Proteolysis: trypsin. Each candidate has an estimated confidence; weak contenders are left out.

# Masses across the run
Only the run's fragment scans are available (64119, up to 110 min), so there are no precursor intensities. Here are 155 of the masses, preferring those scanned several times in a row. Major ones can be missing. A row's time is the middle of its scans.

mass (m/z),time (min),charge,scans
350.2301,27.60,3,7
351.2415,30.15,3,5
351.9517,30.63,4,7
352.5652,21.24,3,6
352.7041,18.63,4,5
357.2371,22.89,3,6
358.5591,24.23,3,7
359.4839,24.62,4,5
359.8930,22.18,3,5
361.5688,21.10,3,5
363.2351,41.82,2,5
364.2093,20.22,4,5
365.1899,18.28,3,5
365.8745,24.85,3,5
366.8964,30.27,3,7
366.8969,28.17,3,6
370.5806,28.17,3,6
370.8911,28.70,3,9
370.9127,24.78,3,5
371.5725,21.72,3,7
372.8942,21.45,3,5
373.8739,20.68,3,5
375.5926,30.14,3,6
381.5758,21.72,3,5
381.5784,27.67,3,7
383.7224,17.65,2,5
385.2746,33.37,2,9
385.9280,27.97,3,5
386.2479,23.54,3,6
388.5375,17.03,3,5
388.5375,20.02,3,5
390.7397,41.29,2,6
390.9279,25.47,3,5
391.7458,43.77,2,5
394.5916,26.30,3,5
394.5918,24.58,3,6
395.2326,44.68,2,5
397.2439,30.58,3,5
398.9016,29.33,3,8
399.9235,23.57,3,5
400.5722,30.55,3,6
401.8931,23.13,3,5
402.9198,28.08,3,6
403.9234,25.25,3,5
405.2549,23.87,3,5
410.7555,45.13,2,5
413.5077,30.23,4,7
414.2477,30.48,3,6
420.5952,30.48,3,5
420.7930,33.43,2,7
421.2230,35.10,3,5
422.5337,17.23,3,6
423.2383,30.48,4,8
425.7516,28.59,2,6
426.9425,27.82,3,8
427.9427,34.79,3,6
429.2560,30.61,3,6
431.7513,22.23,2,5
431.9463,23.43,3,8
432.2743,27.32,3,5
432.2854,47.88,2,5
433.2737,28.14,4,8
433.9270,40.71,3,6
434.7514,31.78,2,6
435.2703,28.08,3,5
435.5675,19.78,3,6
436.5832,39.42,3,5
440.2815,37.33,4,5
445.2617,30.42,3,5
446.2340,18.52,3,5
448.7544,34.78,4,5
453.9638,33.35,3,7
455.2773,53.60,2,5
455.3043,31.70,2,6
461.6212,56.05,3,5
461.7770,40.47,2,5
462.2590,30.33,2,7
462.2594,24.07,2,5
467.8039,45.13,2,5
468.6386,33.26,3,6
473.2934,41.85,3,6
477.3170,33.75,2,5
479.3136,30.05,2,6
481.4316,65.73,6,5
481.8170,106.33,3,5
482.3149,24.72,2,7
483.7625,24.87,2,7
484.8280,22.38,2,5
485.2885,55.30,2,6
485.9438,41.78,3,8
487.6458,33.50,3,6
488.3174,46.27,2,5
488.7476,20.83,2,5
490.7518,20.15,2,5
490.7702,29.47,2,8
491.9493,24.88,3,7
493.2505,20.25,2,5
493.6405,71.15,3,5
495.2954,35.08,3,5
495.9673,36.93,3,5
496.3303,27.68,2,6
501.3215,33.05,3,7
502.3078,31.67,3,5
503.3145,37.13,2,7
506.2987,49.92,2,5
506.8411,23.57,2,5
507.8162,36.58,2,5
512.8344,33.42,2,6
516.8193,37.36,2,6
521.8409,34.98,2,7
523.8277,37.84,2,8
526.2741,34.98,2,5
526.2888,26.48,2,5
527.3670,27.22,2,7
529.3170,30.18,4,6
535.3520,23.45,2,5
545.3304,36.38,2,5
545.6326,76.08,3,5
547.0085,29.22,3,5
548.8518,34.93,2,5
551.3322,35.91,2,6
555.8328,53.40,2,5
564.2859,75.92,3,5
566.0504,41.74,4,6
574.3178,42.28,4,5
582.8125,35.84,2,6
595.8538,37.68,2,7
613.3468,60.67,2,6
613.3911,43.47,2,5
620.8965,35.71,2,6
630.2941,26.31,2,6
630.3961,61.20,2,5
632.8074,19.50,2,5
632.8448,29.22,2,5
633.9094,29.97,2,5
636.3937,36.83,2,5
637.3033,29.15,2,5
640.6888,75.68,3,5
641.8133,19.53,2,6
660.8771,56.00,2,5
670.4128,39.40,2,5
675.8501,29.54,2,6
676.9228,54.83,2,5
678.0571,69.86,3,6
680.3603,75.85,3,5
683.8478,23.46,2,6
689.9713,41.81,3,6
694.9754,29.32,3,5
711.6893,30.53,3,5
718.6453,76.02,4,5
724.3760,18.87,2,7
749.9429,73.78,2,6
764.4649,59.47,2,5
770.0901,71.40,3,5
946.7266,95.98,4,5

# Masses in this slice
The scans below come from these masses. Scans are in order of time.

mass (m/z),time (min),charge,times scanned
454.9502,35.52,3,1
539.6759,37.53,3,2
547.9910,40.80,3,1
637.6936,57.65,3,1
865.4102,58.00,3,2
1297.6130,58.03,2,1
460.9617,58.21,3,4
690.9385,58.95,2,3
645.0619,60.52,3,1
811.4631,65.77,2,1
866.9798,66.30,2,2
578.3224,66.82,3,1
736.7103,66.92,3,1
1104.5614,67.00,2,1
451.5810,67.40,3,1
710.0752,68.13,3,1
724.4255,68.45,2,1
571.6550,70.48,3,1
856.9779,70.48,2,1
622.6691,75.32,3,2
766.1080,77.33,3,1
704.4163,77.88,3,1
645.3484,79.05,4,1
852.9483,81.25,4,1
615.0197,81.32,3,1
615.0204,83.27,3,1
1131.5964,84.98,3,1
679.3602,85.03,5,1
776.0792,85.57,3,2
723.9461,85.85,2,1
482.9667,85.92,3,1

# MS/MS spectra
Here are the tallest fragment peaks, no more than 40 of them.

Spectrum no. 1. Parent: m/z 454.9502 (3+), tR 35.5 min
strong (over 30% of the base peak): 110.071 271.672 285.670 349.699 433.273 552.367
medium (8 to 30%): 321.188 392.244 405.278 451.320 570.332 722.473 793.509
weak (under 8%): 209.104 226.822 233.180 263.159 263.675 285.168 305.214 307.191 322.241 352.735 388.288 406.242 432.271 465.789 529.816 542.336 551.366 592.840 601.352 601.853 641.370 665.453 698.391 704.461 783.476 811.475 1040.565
Peak identities:
- y1, 451.32
- y2, 552.37
- y3, 665.45
- y4, 722.47
- y5, 793.51
- y6++, 465.79
- b1, 433.27
- b2, 570.33
- b2++, 285.67
- b3, 641.37
- b3++, 321.19
- b4, 698.39
- b4++, 349.70
- b5, 811.48
- b5++, 406.24
- y4-H2O, 704.46
- y4-H2O++, 352.74
- a1, 405.28
- a2, 542.34
- a5, 783.48
- int. HA, 209.10
- imm(H), 110.07
- intact tag, 305.21
Top hit: [TMTpro]-QHAGLTK[TMTpro]
Reliability: 99%

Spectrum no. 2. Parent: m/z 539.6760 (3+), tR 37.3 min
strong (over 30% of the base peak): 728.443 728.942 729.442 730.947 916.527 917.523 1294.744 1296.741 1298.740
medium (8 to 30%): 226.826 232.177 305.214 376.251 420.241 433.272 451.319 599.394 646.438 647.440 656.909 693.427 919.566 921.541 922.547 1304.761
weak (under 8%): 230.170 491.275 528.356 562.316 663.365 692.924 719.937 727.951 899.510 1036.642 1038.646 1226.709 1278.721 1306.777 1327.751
Peak identities:
- y1, 451.32
- y4++, 528.36
- y5+++, 376.25
- y6++, 599.39
- b1, 420.24
- b2, 491.28
- b3, 562.32
- b4, 663.37
- intact tag, 305.21
Top hit: [TMTpro]-DAATAK[TMTpro]K[TMTpro]
Reliability: 90%

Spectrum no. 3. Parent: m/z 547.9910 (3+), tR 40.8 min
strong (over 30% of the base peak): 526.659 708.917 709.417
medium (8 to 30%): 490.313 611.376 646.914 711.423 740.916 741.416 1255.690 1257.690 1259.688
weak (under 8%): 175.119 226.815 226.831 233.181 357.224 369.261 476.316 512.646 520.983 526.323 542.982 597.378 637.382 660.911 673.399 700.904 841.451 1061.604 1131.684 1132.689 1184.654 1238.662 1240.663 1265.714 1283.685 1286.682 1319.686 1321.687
Peak identities:
- y1, 175.12
- b1++, 369.26
- b3++, 490.31
- b5++, 611.38
- b6++, 660.91
- y3-CH4SO, 357.22
- y7-CH4SO, 841.45
- p-CH4SO+++, 526.66
Top hit: [TMTpro]-K[TMTpro]NQLEVM[Oxidation]R
Reliability: 90%

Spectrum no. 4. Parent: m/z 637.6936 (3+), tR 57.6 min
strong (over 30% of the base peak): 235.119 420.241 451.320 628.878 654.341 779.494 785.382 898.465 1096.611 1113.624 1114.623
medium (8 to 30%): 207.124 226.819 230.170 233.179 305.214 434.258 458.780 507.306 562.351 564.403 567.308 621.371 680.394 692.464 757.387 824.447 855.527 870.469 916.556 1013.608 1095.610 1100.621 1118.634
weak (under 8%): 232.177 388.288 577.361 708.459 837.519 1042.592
Peak identities:
- y1, 451.32
- y2, 564.40
- y3, 692.46
- y4, 779.49
- y5, 916.56
- y5++, 458.78
- y6, 1013.61
- y6++, 507.31
- b1, 434.26
- b3, 654.34
- b4, 785.38
- b5, 898.47
- a4, 757.39
- a5, 870.47
- int. PH-CO, 207.12
- int. PH, 235.12
- intact tag, 305.21
Top hit: [TMTpro]-EYGMIPHSQIK[TMTpro]
Reliability: 99%

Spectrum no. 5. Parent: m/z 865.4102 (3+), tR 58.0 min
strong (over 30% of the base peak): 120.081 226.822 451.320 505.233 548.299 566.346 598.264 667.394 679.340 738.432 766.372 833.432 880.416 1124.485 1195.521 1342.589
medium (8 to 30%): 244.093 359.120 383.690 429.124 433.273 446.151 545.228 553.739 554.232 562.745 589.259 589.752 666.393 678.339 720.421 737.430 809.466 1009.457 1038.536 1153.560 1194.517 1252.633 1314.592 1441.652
Peak identities:
- y1, 451.32
- y2, 566.35
- y3, 667.39
- y4, 738.43
- y5, 809.47
- y8, 1038.54
- y9, 1153.56
- y10, 1252.63
- b1, 433.27
- b2, 548.30
- b3, 679.34
- b4, 766.37
- b5, 880.42
- b6, 1009.46
- b7, 1124.49
- b8, 1195.52
- b9, 1342.59
- b10, 1441.65
- y4-H2O, 720.42
- a9, 1314.59
- int. NE, 244.09
- int. NED, 359.12
- int. SNED, 446.15
- imm(F), 120.08
Top hit: [TMTpro]-QDMSNEDAFVDGDGAATDK[TMTpro]
Reliability: 99%

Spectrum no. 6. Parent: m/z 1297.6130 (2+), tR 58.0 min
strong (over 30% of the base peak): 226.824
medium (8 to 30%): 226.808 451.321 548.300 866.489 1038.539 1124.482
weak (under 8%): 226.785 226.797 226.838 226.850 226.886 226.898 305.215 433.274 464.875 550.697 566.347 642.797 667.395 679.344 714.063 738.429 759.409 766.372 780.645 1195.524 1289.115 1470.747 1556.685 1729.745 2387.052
Same neutral mass as scan 5, in a different charge state and at about the same time. The peaks in common include scan 5's b4, b7, b8, y1, y2, y3, y4 and y8.
Peak identities:
- y1, 451.32
- y2, 566.35
- y3, 667.40
- y4, 738.43
- y6, 866.49
- y8, 1038.54
- y12, 1470.75
- b1, 433.27
- b2, 548.30
- b3, 679.34
- b4, 766.37
- b7, 1124.48
- b8, 1195.52
- b11, 1556.69
- intact tag, 305.22
Top hit: [TMTpro]-QDMSNEDAFVDGDGAATDK[TMTpro]
Reliability: 99%

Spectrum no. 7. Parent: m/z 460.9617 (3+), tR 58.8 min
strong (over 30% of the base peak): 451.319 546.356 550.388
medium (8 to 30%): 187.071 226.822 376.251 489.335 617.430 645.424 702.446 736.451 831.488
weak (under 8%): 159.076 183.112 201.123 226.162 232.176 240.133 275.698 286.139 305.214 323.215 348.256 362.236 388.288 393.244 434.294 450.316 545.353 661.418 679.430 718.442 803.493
Peak identities:
- y1, 451.32
- y1++, 226.16
- y2, 550.39
- y2++, 275.70
- y3, 679.43
- y4, 736.45
- b1, 376.25
- b2, 489.34
- b3, 546.36
- b4, 645.42
- b5, 702.45
- b6, 831.49
- y1-NH3, 434.29
- y3-H2O, 661.42
- y4-H2O, 718.44
- a1, 348.26
- a4, 617.43
- a6, 803.49
- int. GE-CO, 159.08
- int. GE, 187.07
- int. VGE, 286.14
- intact tag, 305.21
Top hit: [TMTpro]-ALGVGEVK[TMTpro]
Reliability: 99%

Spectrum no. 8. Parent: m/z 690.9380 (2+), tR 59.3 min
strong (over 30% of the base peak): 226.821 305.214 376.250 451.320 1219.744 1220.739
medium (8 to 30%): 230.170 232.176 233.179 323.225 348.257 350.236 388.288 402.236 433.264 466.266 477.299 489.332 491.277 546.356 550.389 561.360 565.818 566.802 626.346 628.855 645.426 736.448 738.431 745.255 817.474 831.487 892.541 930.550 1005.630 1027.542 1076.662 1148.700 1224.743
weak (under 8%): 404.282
The same neutral mass as scan 7, at another charge. The peaks in common include scan 7's b1, b2, b3, b4, b6, y1, y2 and y4.
Peak identities:
- y1, 451.32
- y2, 550.39
- y4, 736.45
- y6, 892.54
- y7, 1005.63
- b1, 376.25
- b2, 489.33
- b3, 546.36
- b4, 645.43
- b6, 831.49
- b7, 930.55
- a1, 348.26
- intact tag, 305.21
Top hit: [TMTpro]-ALGVGEVK[TMTpro]
Reliability: 99%

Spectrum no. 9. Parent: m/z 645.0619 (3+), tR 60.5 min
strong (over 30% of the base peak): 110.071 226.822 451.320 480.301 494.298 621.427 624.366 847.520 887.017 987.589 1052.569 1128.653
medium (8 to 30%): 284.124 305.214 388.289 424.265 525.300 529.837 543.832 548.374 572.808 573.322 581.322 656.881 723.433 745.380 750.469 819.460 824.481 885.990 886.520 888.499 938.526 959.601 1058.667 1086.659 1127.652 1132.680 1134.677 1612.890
Peak identities:
- y1, 451.32
- y3, 621.43
- y4, 750.47
- y5, 847.52
- y5++, 424.27
- b6, 987.59
- b6++, 494.30
- b7, 1086.66
- b7++, 543.83
- b9++, 656.88
- a6, 959.60
- a7, 1058.67
- int. PEG, 284.12
- intact tag, 305.21
Top hit: [TMTpro]-RIINGEVPEGLK[TMTpro]
Reliability: 90%

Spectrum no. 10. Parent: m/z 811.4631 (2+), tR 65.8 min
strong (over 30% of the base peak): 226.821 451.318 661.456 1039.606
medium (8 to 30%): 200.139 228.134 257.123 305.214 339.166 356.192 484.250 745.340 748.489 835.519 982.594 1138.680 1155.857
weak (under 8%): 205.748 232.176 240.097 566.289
Peak identities:
- y1, 451.32
- y3, 661.46
- y4, 748.49
- y5, 835.52
- y6, 982.59
- y7, 1039.61
- y8, 1138.68
- b2, 228.13
- b3, 356.19
- b4, 484.25
- b3-NH3, 339.17
- b5-NH3, 566.29
- a2, 200.14
- int. QQ, 257.12
- intact tag, 305.21
Top hit: NLQQVGFSSPLK[TMTpro]
Reliability: 99%

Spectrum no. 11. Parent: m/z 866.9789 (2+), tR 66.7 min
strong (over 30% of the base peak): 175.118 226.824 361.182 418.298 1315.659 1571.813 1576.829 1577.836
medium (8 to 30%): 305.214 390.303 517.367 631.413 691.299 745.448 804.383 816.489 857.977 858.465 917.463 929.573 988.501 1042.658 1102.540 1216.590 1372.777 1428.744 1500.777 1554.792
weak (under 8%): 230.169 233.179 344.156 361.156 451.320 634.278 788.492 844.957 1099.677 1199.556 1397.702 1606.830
Peak identities:
- y1, 175.12
- y3, 361.18
- y6, 634.28
- y7, 691.30
- y8, 804.38
- y9, 917.46
- y10, 988.50
- y11, 1102.54
- y12, 1216.59
- y13, 1315.66
- b1, 418.30
- b2, 517.37
- b3, 631.41
- b4, 745.45
- b5, 816.49
- b6, 929.57
- b7, 1042.66
- b8, 1099.68
- b11, 1372.78
- y3-NH3, 344.16
- y12-NH3, 1199.56
- a1, 390.30
- a5, 788.49
- p-H2O++, 857.98
- p-NH3++, 858.47
- intact tag, 305.21
Top hit: [TMTpro]-LVNNAILGGTDADR
Reliability: 99%

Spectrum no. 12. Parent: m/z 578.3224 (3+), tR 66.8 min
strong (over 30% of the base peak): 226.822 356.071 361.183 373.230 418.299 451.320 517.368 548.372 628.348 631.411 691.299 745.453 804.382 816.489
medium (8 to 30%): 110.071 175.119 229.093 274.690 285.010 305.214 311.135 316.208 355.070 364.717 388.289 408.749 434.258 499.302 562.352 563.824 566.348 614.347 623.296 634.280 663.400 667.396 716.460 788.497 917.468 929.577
The same neutral mass as scan 11, in a different charge state and at about the same time. Shared peaks include scan 11's b5, b6, y1, y3, y6, y7, y8 and y9.
Peak identities:
- y1, 175.12
- y3, 361.18
- y6, 634.28
- y7, 691.30
- y8, 804.38
- y9, 917.47
- b1, 418.30
- b2, 517.37
- b3, 631.41
- b4, 745.45
- b5, 816.49
- b6, 929.58
- a5, 788.50
- int. NN, 229.09
- intact tag, 305.21
Top hit: [TMTpro]-LVNNAILGGTDADR
Reliability: 99%

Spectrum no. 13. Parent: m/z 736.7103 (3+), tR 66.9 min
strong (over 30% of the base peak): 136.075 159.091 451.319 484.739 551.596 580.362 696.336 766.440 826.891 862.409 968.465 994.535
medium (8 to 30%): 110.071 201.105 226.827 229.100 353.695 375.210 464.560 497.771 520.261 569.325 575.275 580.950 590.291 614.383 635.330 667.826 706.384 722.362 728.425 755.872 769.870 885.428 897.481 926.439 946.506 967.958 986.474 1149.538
Peak identities:
- y1, 451.32
- y2, 614.38
- y3, 728.43
- y5, 946.51
- b3, 635.33
- b4, 722.36
- b5, 885.43
- b6, 986.47
- b7, 1149.54
- b6-H2O, 968.47
- imm(Y), 136.08
Top hit: [TMTpro]-SQDSYTYISMNYK[TMTpro]
Reliability: 99%
Looks chimeric with: [TMTpro]-YTHFDAGTHGFNAQTPMWEK[TMTpro] (4+, m/z 737.37): b2 569.33, y2 580.36, b3 706.38, y3 766.44, y4 897.48, y5 994.54

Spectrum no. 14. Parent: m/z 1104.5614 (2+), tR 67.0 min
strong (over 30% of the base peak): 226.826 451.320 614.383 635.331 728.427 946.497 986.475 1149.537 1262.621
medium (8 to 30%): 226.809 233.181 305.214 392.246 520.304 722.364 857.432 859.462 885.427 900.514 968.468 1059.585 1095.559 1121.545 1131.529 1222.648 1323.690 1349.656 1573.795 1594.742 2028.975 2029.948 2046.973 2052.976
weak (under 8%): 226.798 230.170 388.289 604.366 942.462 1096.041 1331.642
Same neutral mass as scan 13, at another charge and at about the same time. Shared peaks include that scan's b4, b5, b6, b7, y1, y2, y3 and y5.
Peak identities:
- y1, 451.32
- y2, 614.38
- y3, 728.43
- y4, 859.46
- y5, 946.50
- y6, 1059.59
- y7, 1222.65
- y8, 1323.69
- y10, 1573.80
- b1, 392.25
- b2, 520.30
- b3, 635.33
- b4, 722.36
- b5, 885.43
- b6, 986.48
- b7, 1149.54
- b8, 1262.62
- b9, 1349.66
- b11, 1594.74
- b6-H2O, 968.47
- b7-H2O, 1131.53
- b9-H2O, 1331.64
- a5, 857.43
- a7, 1121.55
- p-H2O++, 1095.56
- p-NH3++, 1096.04
- intact tag, 305.21
Top hit: [TMTpro]-SQDSYTYISMNYK[TMTpro]
Reliability: 99%

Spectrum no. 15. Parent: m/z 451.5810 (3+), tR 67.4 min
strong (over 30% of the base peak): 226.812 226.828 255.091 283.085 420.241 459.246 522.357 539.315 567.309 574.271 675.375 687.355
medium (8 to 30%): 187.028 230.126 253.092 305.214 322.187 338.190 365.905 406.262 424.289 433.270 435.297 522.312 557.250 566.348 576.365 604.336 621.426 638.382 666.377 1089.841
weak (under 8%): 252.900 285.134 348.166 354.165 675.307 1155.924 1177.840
Peak identities:
- y2, 322.19
- y3, 459.25
- y3++, 230.13
- y4, 574.27
- y5, 687.36
- b1, 420.24
- b2, 567.31
- b3, 666.38
- y4-NH3, 557.25
- a2, 539.32
- a3, 638.38
- intact tag, 305.21
Top hit: [TMTpro]-DFVLDHFR
Reliability: 99%

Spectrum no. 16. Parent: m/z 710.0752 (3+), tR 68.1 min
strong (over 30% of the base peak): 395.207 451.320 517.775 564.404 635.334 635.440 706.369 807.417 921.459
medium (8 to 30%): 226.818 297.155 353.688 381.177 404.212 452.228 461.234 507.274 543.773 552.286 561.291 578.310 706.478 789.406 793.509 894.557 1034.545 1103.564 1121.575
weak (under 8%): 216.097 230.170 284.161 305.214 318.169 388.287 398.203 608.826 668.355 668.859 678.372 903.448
Peak identities:
- y1, 451.32
- y2, 564.40
- y3, 635.44
- y4, 706.48
- y5, 793.51
- y6, 894.56
- b2, 507.27
- b3, 578.31
- b4, 635.33
- b5, 706.37
- b6, 807.42
- b7, 921.46
- b8, 1034.55
- b9, 1121.58
- b6-H2O, 789.41
- b7-H2O, 903.45
- b9-H2O, 1103.56
- a5, 678.37
- int. TN, 216.10
- intact tag, 305.21
Top hit: [TMTpro]-SDAGATNLSITSAALK[TMTpro]
Reliability: 99%

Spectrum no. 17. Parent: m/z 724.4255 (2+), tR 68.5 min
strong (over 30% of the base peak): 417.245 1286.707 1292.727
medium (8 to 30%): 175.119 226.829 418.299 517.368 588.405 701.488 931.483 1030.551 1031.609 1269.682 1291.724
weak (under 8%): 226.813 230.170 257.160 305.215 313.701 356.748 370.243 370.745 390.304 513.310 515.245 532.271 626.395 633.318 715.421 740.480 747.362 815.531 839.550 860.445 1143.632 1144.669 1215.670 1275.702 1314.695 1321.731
Peak identities:
- y1, 175.12
- y3, 417.25
- y4, 532.27
- y5, 633.32
- y6, 747.36
- y7, 860.45
- y8, 931.48
- y9, 1030.55
- b1, 418.30
- b2, 517.37
- b3, 588.41
- b4, 701.49
- b5, 815.53
- b7, 1031.61
- y4-NH3, 515.25
- a1, 390.30
- p-H2O++, 715.42
- intact tag, 305.22
Top hit: [TMTpro]-LVALNTDIER
Reliability: 99%

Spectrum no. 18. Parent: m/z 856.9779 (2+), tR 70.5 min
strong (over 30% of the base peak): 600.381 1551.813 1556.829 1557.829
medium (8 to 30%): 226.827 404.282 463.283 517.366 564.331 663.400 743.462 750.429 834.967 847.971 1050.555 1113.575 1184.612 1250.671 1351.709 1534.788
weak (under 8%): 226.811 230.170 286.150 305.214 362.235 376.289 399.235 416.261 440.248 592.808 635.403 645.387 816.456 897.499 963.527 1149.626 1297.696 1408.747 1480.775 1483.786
Peak identities:
- y3, 416.26
- y5, 600.38
- y7, 816.46
- y8, 963.53
- y9, 1050.56
- y10, 1149.63
- y11, 1250.67
- y12, 1351.71
- b1, 362.24
- b2, 463.28
- b3, 564.33
- b4, 663.40
- b5, 750.43
- b6, 897.50
- b8, 1113.58
- b9, 1184.61
- b10, 1297.70
- y2-NH3, 286.15
- y3-NH3, 399.24
- b4-H2O, 645.39
- a4, 635.40
- p-H2O++, 847.97
- intact tag, 305.21
Top hit: [TMTpro]-GTTVSFTDAIIQR
Reliability: 99%

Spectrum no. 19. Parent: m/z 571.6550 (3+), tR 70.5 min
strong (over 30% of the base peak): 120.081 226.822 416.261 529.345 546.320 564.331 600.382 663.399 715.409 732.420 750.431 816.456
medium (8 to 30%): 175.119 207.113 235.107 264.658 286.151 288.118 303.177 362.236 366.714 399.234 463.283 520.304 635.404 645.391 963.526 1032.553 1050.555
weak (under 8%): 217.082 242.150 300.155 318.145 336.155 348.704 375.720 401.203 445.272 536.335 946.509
The same neutral mass as scan 18, at another charge and at about the same time. Shared peaks include that scan's b3, b4, b5, y3, y5, y7, y8 and y9.
Peak identities:
- y1, 175.12
- y2, 303.18
- y3, 416.26
- y4, 529.35
- y5, 600.38
- y6, 715.41
- y7, 816.46
- y8, 963.53
- y9, 1050.56
- b1, 362.24
- b2, 463.28
- b3, 564.33
- b4, 663.40
- b5, 750.43
- y2-NH3, 286.15
- y3-NH3, 399.23
- y9-H2O, 1032.55
- b2-H2O, 445.27
- b3-H2O, 546.32
- b4-H2O, 645.39
- b5-H2O, 732.42
- a3, 536.34
- a4, 635.40
- int. SF-CO, 207.11
- int. TD, 217.08
- int. SF, 235.11
- int. IQ, 242.15
- int. TDA, 288.12
- int. DAI, 300.16
- int. SFT-H2O, 318.15
- int. SFT, 336.16
- int. TDAI, 401.20
- imm(F), 120.08
Top hit: [TMTpro]-GTTVSFTDAIIQR
Reliability: 99%

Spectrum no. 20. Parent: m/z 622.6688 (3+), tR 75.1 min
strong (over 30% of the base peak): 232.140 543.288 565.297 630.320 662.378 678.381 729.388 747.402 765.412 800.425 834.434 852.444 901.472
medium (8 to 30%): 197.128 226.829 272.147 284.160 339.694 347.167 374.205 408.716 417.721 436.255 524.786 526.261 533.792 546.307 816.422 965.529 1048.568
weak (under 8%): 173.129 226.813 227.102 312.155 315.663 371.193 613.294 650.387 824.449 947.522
Peak identities:
- y2, 232.14
- y3, 347.17
- y5, 543.29
- y5++, 272.15
- y6, 630.32
- y6++, 315.66
- y7, 729.39
- y8, 800.43
- y9, 901.47
- b1, 436.26
- b2, 565.30
- b3, 678.38
- b4, 765.41
- b5, 852.44
- b6, 965.53
- y5-NH3, 526.26
- y6-NH3, 613.29
- b4-H2O, 747.40
- b5-H2O, 834.43
- b6-H2O, 947.52
- b7-H2O, 1048.57
- a3, 650.39
- a5, 824.45
- int. PV, 197.13
- int. VSP, 284.16
- int. PVD, 312.16
Top hit: [TMTpro]-MELSSLTAVSPVDGR
Reliability: 99%

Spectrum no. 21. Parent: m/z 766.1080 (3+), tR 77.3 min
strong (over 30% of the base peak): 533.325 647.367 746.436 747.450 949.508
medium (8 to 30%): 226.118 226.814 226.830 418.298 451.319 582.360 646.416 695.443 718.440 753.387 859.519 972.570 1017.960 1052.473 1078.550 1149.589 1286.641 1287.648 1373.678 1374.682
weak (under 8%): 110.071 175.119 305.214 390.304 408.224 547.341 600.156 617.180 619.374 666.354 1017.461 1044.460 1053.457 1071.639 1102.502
Peak identities:
- y1, 451.32
- y2, 582.36
- y3, 695.44
- b1, 418.30
- b2, 547.34
- b3, 646.42
- b4, 747.45
- b6, 972.57
- b7, 1071.64
- a1, 390.30
- intact tag, 305.21
Top hit: [TMTpro]-LEVTPQVTADGSVIMK[TMTpro]
Reliability: 99%

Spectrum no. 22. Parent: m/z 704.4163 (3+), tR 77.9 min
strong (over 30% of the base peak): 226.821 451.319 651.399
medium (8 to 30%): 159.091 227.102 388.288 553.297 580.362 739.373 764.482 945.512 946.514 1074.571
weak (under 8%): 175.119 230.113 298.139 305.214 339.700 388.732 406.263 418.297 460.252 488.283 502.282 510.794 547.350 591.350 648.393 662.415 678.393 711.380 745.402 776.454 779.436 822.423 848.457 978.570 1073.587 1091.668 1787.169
Peak identities:
- y1, 451.32
- y2, 580.36
- y3, 651.40
- y4, 764.48
- y6, 978.57
- y7, 1091.67
- b3, 678.39
- b3++, 339.70
- b4, 779.44
- b6++, 510.79
- b6-NH3++, 502.28
- int. K[TMTpro]TQ, 662.42
- int. NK[TMTpro]TQ, 776.45
- intact tag, 305.21
Top hit: MNK[TMTpro]TQLIDVIAEK[TMTpro]
Reliability: 99%

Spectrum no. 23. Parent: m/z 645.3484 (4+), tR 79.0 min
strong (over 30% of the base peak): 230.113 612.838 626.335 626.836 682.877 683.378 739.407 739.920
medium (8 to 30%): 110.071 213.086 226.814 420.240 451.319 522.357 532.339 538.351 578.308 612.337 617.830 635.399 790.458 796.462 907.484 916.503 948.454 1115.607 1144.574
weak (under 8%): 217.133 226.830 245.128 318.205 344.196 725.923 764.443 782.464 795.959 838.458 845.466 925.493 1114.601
Peak identities:
- y1, 451.32
- y2, 538.35
- y3, 635.40
- y3++, 318.21
- y4, 764.44
- b5, 838.46
- b6, 925.49
- b6-H2O, 907.48
- int. PFV, 344.20
Top hit: [TMTpro]-FTGEVSLTGQPFVM[Oxidation]EPSK[TMTpro]
Reliability: 90%

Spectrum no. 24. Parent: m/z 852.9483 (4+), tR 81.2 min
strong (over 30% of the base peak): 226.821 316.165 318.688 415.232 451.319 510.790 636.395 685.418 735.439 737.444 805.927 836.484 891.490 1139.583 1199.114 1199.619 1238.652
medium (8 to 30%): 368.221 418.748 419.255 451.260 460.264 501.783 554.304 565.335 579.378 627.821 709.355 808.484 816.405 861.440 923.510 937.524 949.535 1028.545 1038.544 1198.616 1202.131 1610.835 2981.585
Peak identities:
- y1, 451.32
- y2, 579.38
- y3, 636.40
- y4, 737.44
- y5, 808.48
- y6, 923.51
- y7, 1038.54
- y8, 1139.58
- y9, 1238.65
- b2, 565.34
- b4, 735.44
- b5, 836.48
- b6, 937.52
- int. PFA, 316.17
- int. PFAV, 415.23
Top hit: [TMTpro]-M[Oxidation]IAVTTTSGTGSEVTPFAVVTDDATGQK[TMTpro]
Reliability: 90%

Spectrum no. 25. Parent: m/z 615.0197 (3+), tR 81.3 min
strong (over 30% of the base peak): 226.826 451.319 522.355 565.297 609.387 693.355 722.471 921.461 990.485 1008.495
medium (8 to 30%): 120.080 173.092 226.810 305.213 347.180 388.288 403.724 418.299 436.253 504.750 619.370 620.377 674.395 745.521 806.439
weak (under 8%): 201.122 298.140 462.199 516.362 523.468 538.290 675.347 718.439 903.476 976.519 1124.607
Peak identities:
- y1, 451.32
- y2, 522.36
- y3, 609.39
- y4, 722.47
- b1, 436.25
- b2, 565.30
- b3, 693.36
- b4, 806.44
- b5, 921.46
- b6, 1008.50
- b3-H2O, 675.35
- b6-H2O, 990.49
- int. SI, 201.12
- intact tag, 305.21
Top hit: [TMTpro]-MQ[Deamidated]QLDSIISAK[TMTpro]
Reliability: 98%

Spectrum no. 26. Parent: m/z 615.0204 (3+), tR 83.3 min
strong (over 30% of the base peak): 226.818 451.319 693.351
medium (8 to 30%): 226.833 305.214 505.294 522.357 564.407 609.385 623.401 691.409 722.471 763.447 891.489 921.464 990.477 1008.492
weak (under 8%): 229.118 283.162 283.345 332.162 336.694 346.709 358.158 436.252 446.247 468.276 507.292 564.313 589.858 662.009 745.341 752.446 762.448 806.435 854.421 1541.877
The same precursor as scan 25, but 2 min later. A modification may sit on another residue here, which would move the fragments between the two sites. Shared peaks include scan 25's b3, b4, b5, b6, y1, y2, y3 and y4.
Peak identities:
- y1, 451.32
- y2, 522.36
- y3, 609.39
- y4, 722.47
- b1, 436.25
- b2, 564.31
- b3, 693.35
- b4, 806.44
- b5, 921.46
- b6, 1008.49
- b6-H2O, 990.48
- int. Q[Deamidated]LD, 358.16
- intact tag, 305.21
Top hit: [TMTpro]-MQQ[Deamidated]LDSIISAK[TMTpro]
Reliability: 95%

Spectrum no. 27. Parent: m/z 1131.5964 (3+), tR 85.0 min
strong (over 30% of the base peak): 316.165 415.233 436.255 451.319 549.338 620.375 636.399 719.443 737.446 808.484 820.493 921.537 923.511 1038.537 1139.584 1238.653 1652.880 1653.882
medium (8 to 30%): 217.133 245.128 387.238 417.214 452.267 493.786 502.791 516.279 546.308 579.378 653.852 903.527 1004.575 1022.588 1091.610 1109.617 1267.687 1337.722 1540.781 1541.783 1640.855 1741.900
Compared with scan 24, this peptide measures about 16.00 Da lighter. The peaks in common include that scan's y2, y3, y4, y5, y6, y7, y8 and y9. Moved by the same mass: scan 24's b2 to 549.34, b4 to 719.44, b5 to 820.49, b6 to 921.54.
Peak identities:
- y1, 451.32
- y2, 579.38
- y3, 636.40
- y4, 737.45
- y5, 808.48
- y6, 923.51
- y7, 1038.54
- y8, 1139.58
- y9, 1238.65
- y10, 1337.72
- y13, 1652.88
- b1, 436.26
- b2, 549.34
- b3, 620.38
- b4, 719.44
- b5, 820.49
- b6, 921.54
- b7, 1022.59
- b8, 1109.62
- b10, 1267.69
- b13, 1540.78
- b6-H2O, 903.53
- b7-H2O, 1004.58
- b8-H2O, 1091.61
- int. PF-CO, 217.13
- int. PF, 245.13
- int. PFA, 316.17
- int. PFAV, 415.23
- int. TPFA, 417.21
- b13 13C, 1541.78
- y13 13C, 1653.88
Top hit: [TMTpro]-MIAVTTTSGTGSEVTPFAVVTDDATGQK[TMTpro]
Reliability: 99%

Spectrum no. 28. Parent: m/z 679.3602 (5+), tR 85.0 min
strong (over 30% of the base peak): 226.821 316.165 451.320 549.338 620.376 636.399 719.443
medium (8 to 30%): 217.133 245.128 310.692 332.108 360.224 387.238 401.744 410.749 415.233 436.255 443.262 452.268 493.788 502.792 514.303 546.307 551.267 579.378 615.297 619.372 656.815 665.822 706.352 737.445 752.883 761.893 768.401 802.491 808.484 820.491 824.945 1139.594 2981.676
Same neutral mass as scan 27, at another charge and at about the same time. Shared peaks include that scan's b4, b5, y1, y2, y3, y4, y5 and y8.
Peak identities:
- y1, 451.32
- y2, 579.38
- y3, 636.40
- y4, 737.45
- y5, 808.48
- y8, 1139.59
- b1, 436.26
- b2, 549.34
- b3, 620.38
- b4, 719.44
- b5, 820.49
- y3-NH3, 619.37
- y4-H2O++, 360.22
- int. PF-CO, 217.13
- int. PF, 245.13
- int. PFA, 316.17
- int. TDD, 332.11
- int. PFAV, 415.23
- int. PFAVV, 514.30
Top hit: [TMTpro]-MIAVTTTSGTGSEVTPFAVVTDDATGQK[TMTpro]
Reliability: 90%

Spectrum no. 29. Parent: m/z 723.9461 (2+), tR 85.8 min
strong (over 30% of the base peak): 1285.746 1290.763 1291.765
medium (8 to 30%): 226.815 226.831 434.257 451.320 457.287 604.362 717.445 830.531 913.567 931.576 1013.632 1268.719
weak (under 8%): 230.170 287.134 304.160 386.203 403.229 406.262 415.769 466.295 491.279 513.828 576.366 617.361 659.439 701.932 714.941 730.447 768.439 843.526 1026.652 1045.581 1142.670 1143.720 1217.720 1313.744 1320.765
Peak identities:
- y2, 304.16
- y3, 403.23
- y5, 617.36
- y6, 730.45
- y7, 843.53
- y9, 1013.63
- b1, 434.26
- b2, 491.28
- b3, 604.36
- b4, 717.45
- b5, 830.53
- b6, 931.58
- b8, 1143.72
- y2-NH3, 287.13
- y3-NH3, 386.20
- b6-H2O, 913.57
- b7-H2O, 1026.65
- a1, 406.26
- a3, 576.37
- p-H2O++, 714.94
Top hit: [TMTpro]-EGLLLTIVER
Reliability: 99%

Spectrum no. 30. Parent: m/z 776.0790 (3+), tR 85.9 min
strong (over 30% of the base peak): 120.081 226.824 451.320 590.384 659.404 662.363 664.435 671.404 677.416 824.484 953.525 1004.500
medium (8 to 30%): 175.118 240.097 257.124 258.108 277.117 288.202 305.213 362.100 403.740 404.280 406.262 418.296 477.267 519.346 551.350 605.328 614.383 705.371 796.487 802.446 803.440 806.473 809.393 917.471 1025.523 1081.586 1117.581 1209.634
Peak identities:
- y1, 451.32
- y2, 614.38
- y3, 671.40
- y4, 802.45
- y5, 917.47
- y6, 1004.50
- y7, 1117.58
- b1, 406.26
- b2, 519.35
- b3, 590.38
- b4, 677.42
- b5, 824.48
- b6, 953.53
- b7, 1081.59
- b8, 1209.63
- b4-H2O, 659.40
- b5-H2O, 806.47
- a5, 796.49
- int. QQ, 257.12
- int. Q[Deamidated]Q, 258.11
- int. FQ[Deamidated], 277.12
- imm(F), 120.08
- intact tag, 305.21
Top hit: [TMTpro]-TIASFQ[Deamidated]QQLSDMGYK[TMTpro]
Reliability: 99%

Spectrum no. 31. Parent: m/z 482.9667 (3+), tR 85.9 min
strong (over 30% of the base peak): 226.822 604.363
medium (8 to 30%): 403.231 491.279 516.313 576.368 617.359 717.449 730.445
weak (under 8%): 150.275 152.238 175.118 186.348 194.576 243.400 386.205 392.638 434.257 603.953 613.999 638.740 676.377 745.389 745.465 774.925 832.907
The same neutral mass as scan 29, at another charge and at about the same time. The peaks in common include scan 29's b1, b2, b3, b4, y3, y5 and y6.
Peak identities:
- y1, 175.12
- y3, 403.23
- y4, 516.31
- y5, 617.36
- y6, 730.45
- b1, 434.26
- b2, 491.28
- b3, 604.36
- b4, 717.45
- y3-NH3, 386.21
- a3, 576.37
Top hit: [TMTpro]-EGLLLTIVER
Reliability: 99%

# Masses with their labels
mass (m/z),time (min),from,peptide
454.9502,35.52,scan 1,[TMTpro]-QHAGLTK[TMTpro]
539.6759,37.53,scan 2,[TMTpro]-DAATAK[TMTpro]K[TMTpro]
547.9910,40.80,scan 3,[TMTpro]-K[TMTpro]NQLEVM[Oxidation]R
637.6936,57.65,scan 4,[TMTpro]-EYGMIPHSQIK[TMTpro]
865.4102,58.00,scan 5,[TMTpro]-QDMSNEDAFVDGDGAATDK[TMTpro]
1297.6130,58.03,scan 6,[TMTpro]-QDMSNEDAFVDGDGAATDK[TMTpro]
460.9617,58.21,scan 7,[TMTpro]-ALGVGEVK[TMTpro]
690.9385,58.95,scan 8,[TMTpro]-ALGVGEVK[TMTpro]
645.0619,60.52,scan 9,[TMTpro]-RIINGEVPEGLK[TMTpro]
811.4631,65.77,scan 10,NLQQVGFSSPLK[TMTpro]
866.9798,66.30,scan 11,[TMTpro]-LVNNAILGGTDADR
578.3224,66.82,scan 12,[TMTpro]-LVNNAILGGTDADR
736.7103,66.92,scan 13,[TMTpro]-SQDSYTYISMNYK[TMTpro]
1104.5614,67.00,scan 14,[TMTpro]-SQDSYTYISMNYK[TMTpro]
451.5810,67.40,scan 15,[TMTpro]-DFVLDHFR
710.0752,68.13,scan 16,[TMTpro]-SDAGATNLSITSAALK[TMTpro]
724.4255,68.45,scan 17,[TMTpro]-LVALNTDIER
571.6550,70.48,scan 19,[TMTpro]-GTTVSFTDAIIQR
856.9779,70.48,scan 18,[TMTpro]-GTTVSFTDAIIQR
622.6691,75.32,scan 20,[TMTpro]-MELSSLTAVSPVDGR
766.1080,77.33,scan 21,[TMTpro]-LEVTPQVTADGSVIMK[TMTpro]
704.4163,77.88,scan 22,MNK[TMTpro]TQLIDVIAEK[TMTpro]
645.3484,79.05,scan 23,[TMTpro]-FTGEVSLTGQPFVM[Oxidation]EPSK[TMTpro]
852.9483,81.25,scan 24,[TMTpro]-M[Oxidation]IAVTTTSGTGSEVTPFAVVTDDATGQK[TMTpro]
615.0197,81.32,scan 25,[TMTpro]-MQ[Deamidated]QLDSIISAK[TMTpro]
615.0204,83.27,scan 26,[TMTpro]-MQQ[Deamidated]LDSIISAK[TMTpro]
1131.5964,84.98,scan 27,[TMTpro]-MIAVTTTSGTGSEVTPFAVVTDDATGQK[TMTpro]
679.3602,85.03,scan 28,[TMTpro]-MIAVTTTSGTGSEVTPFAVVTDDATGQK[TMTpro]
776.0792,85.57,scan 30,[TMTpro]-TIASFQ[Deamidated]QQLSDMGYK[TMTpro]
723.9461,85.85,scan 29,[TMTpro]-EGLLLTIVER
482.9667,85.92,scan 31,[TMTpro]-EGLLLTIVER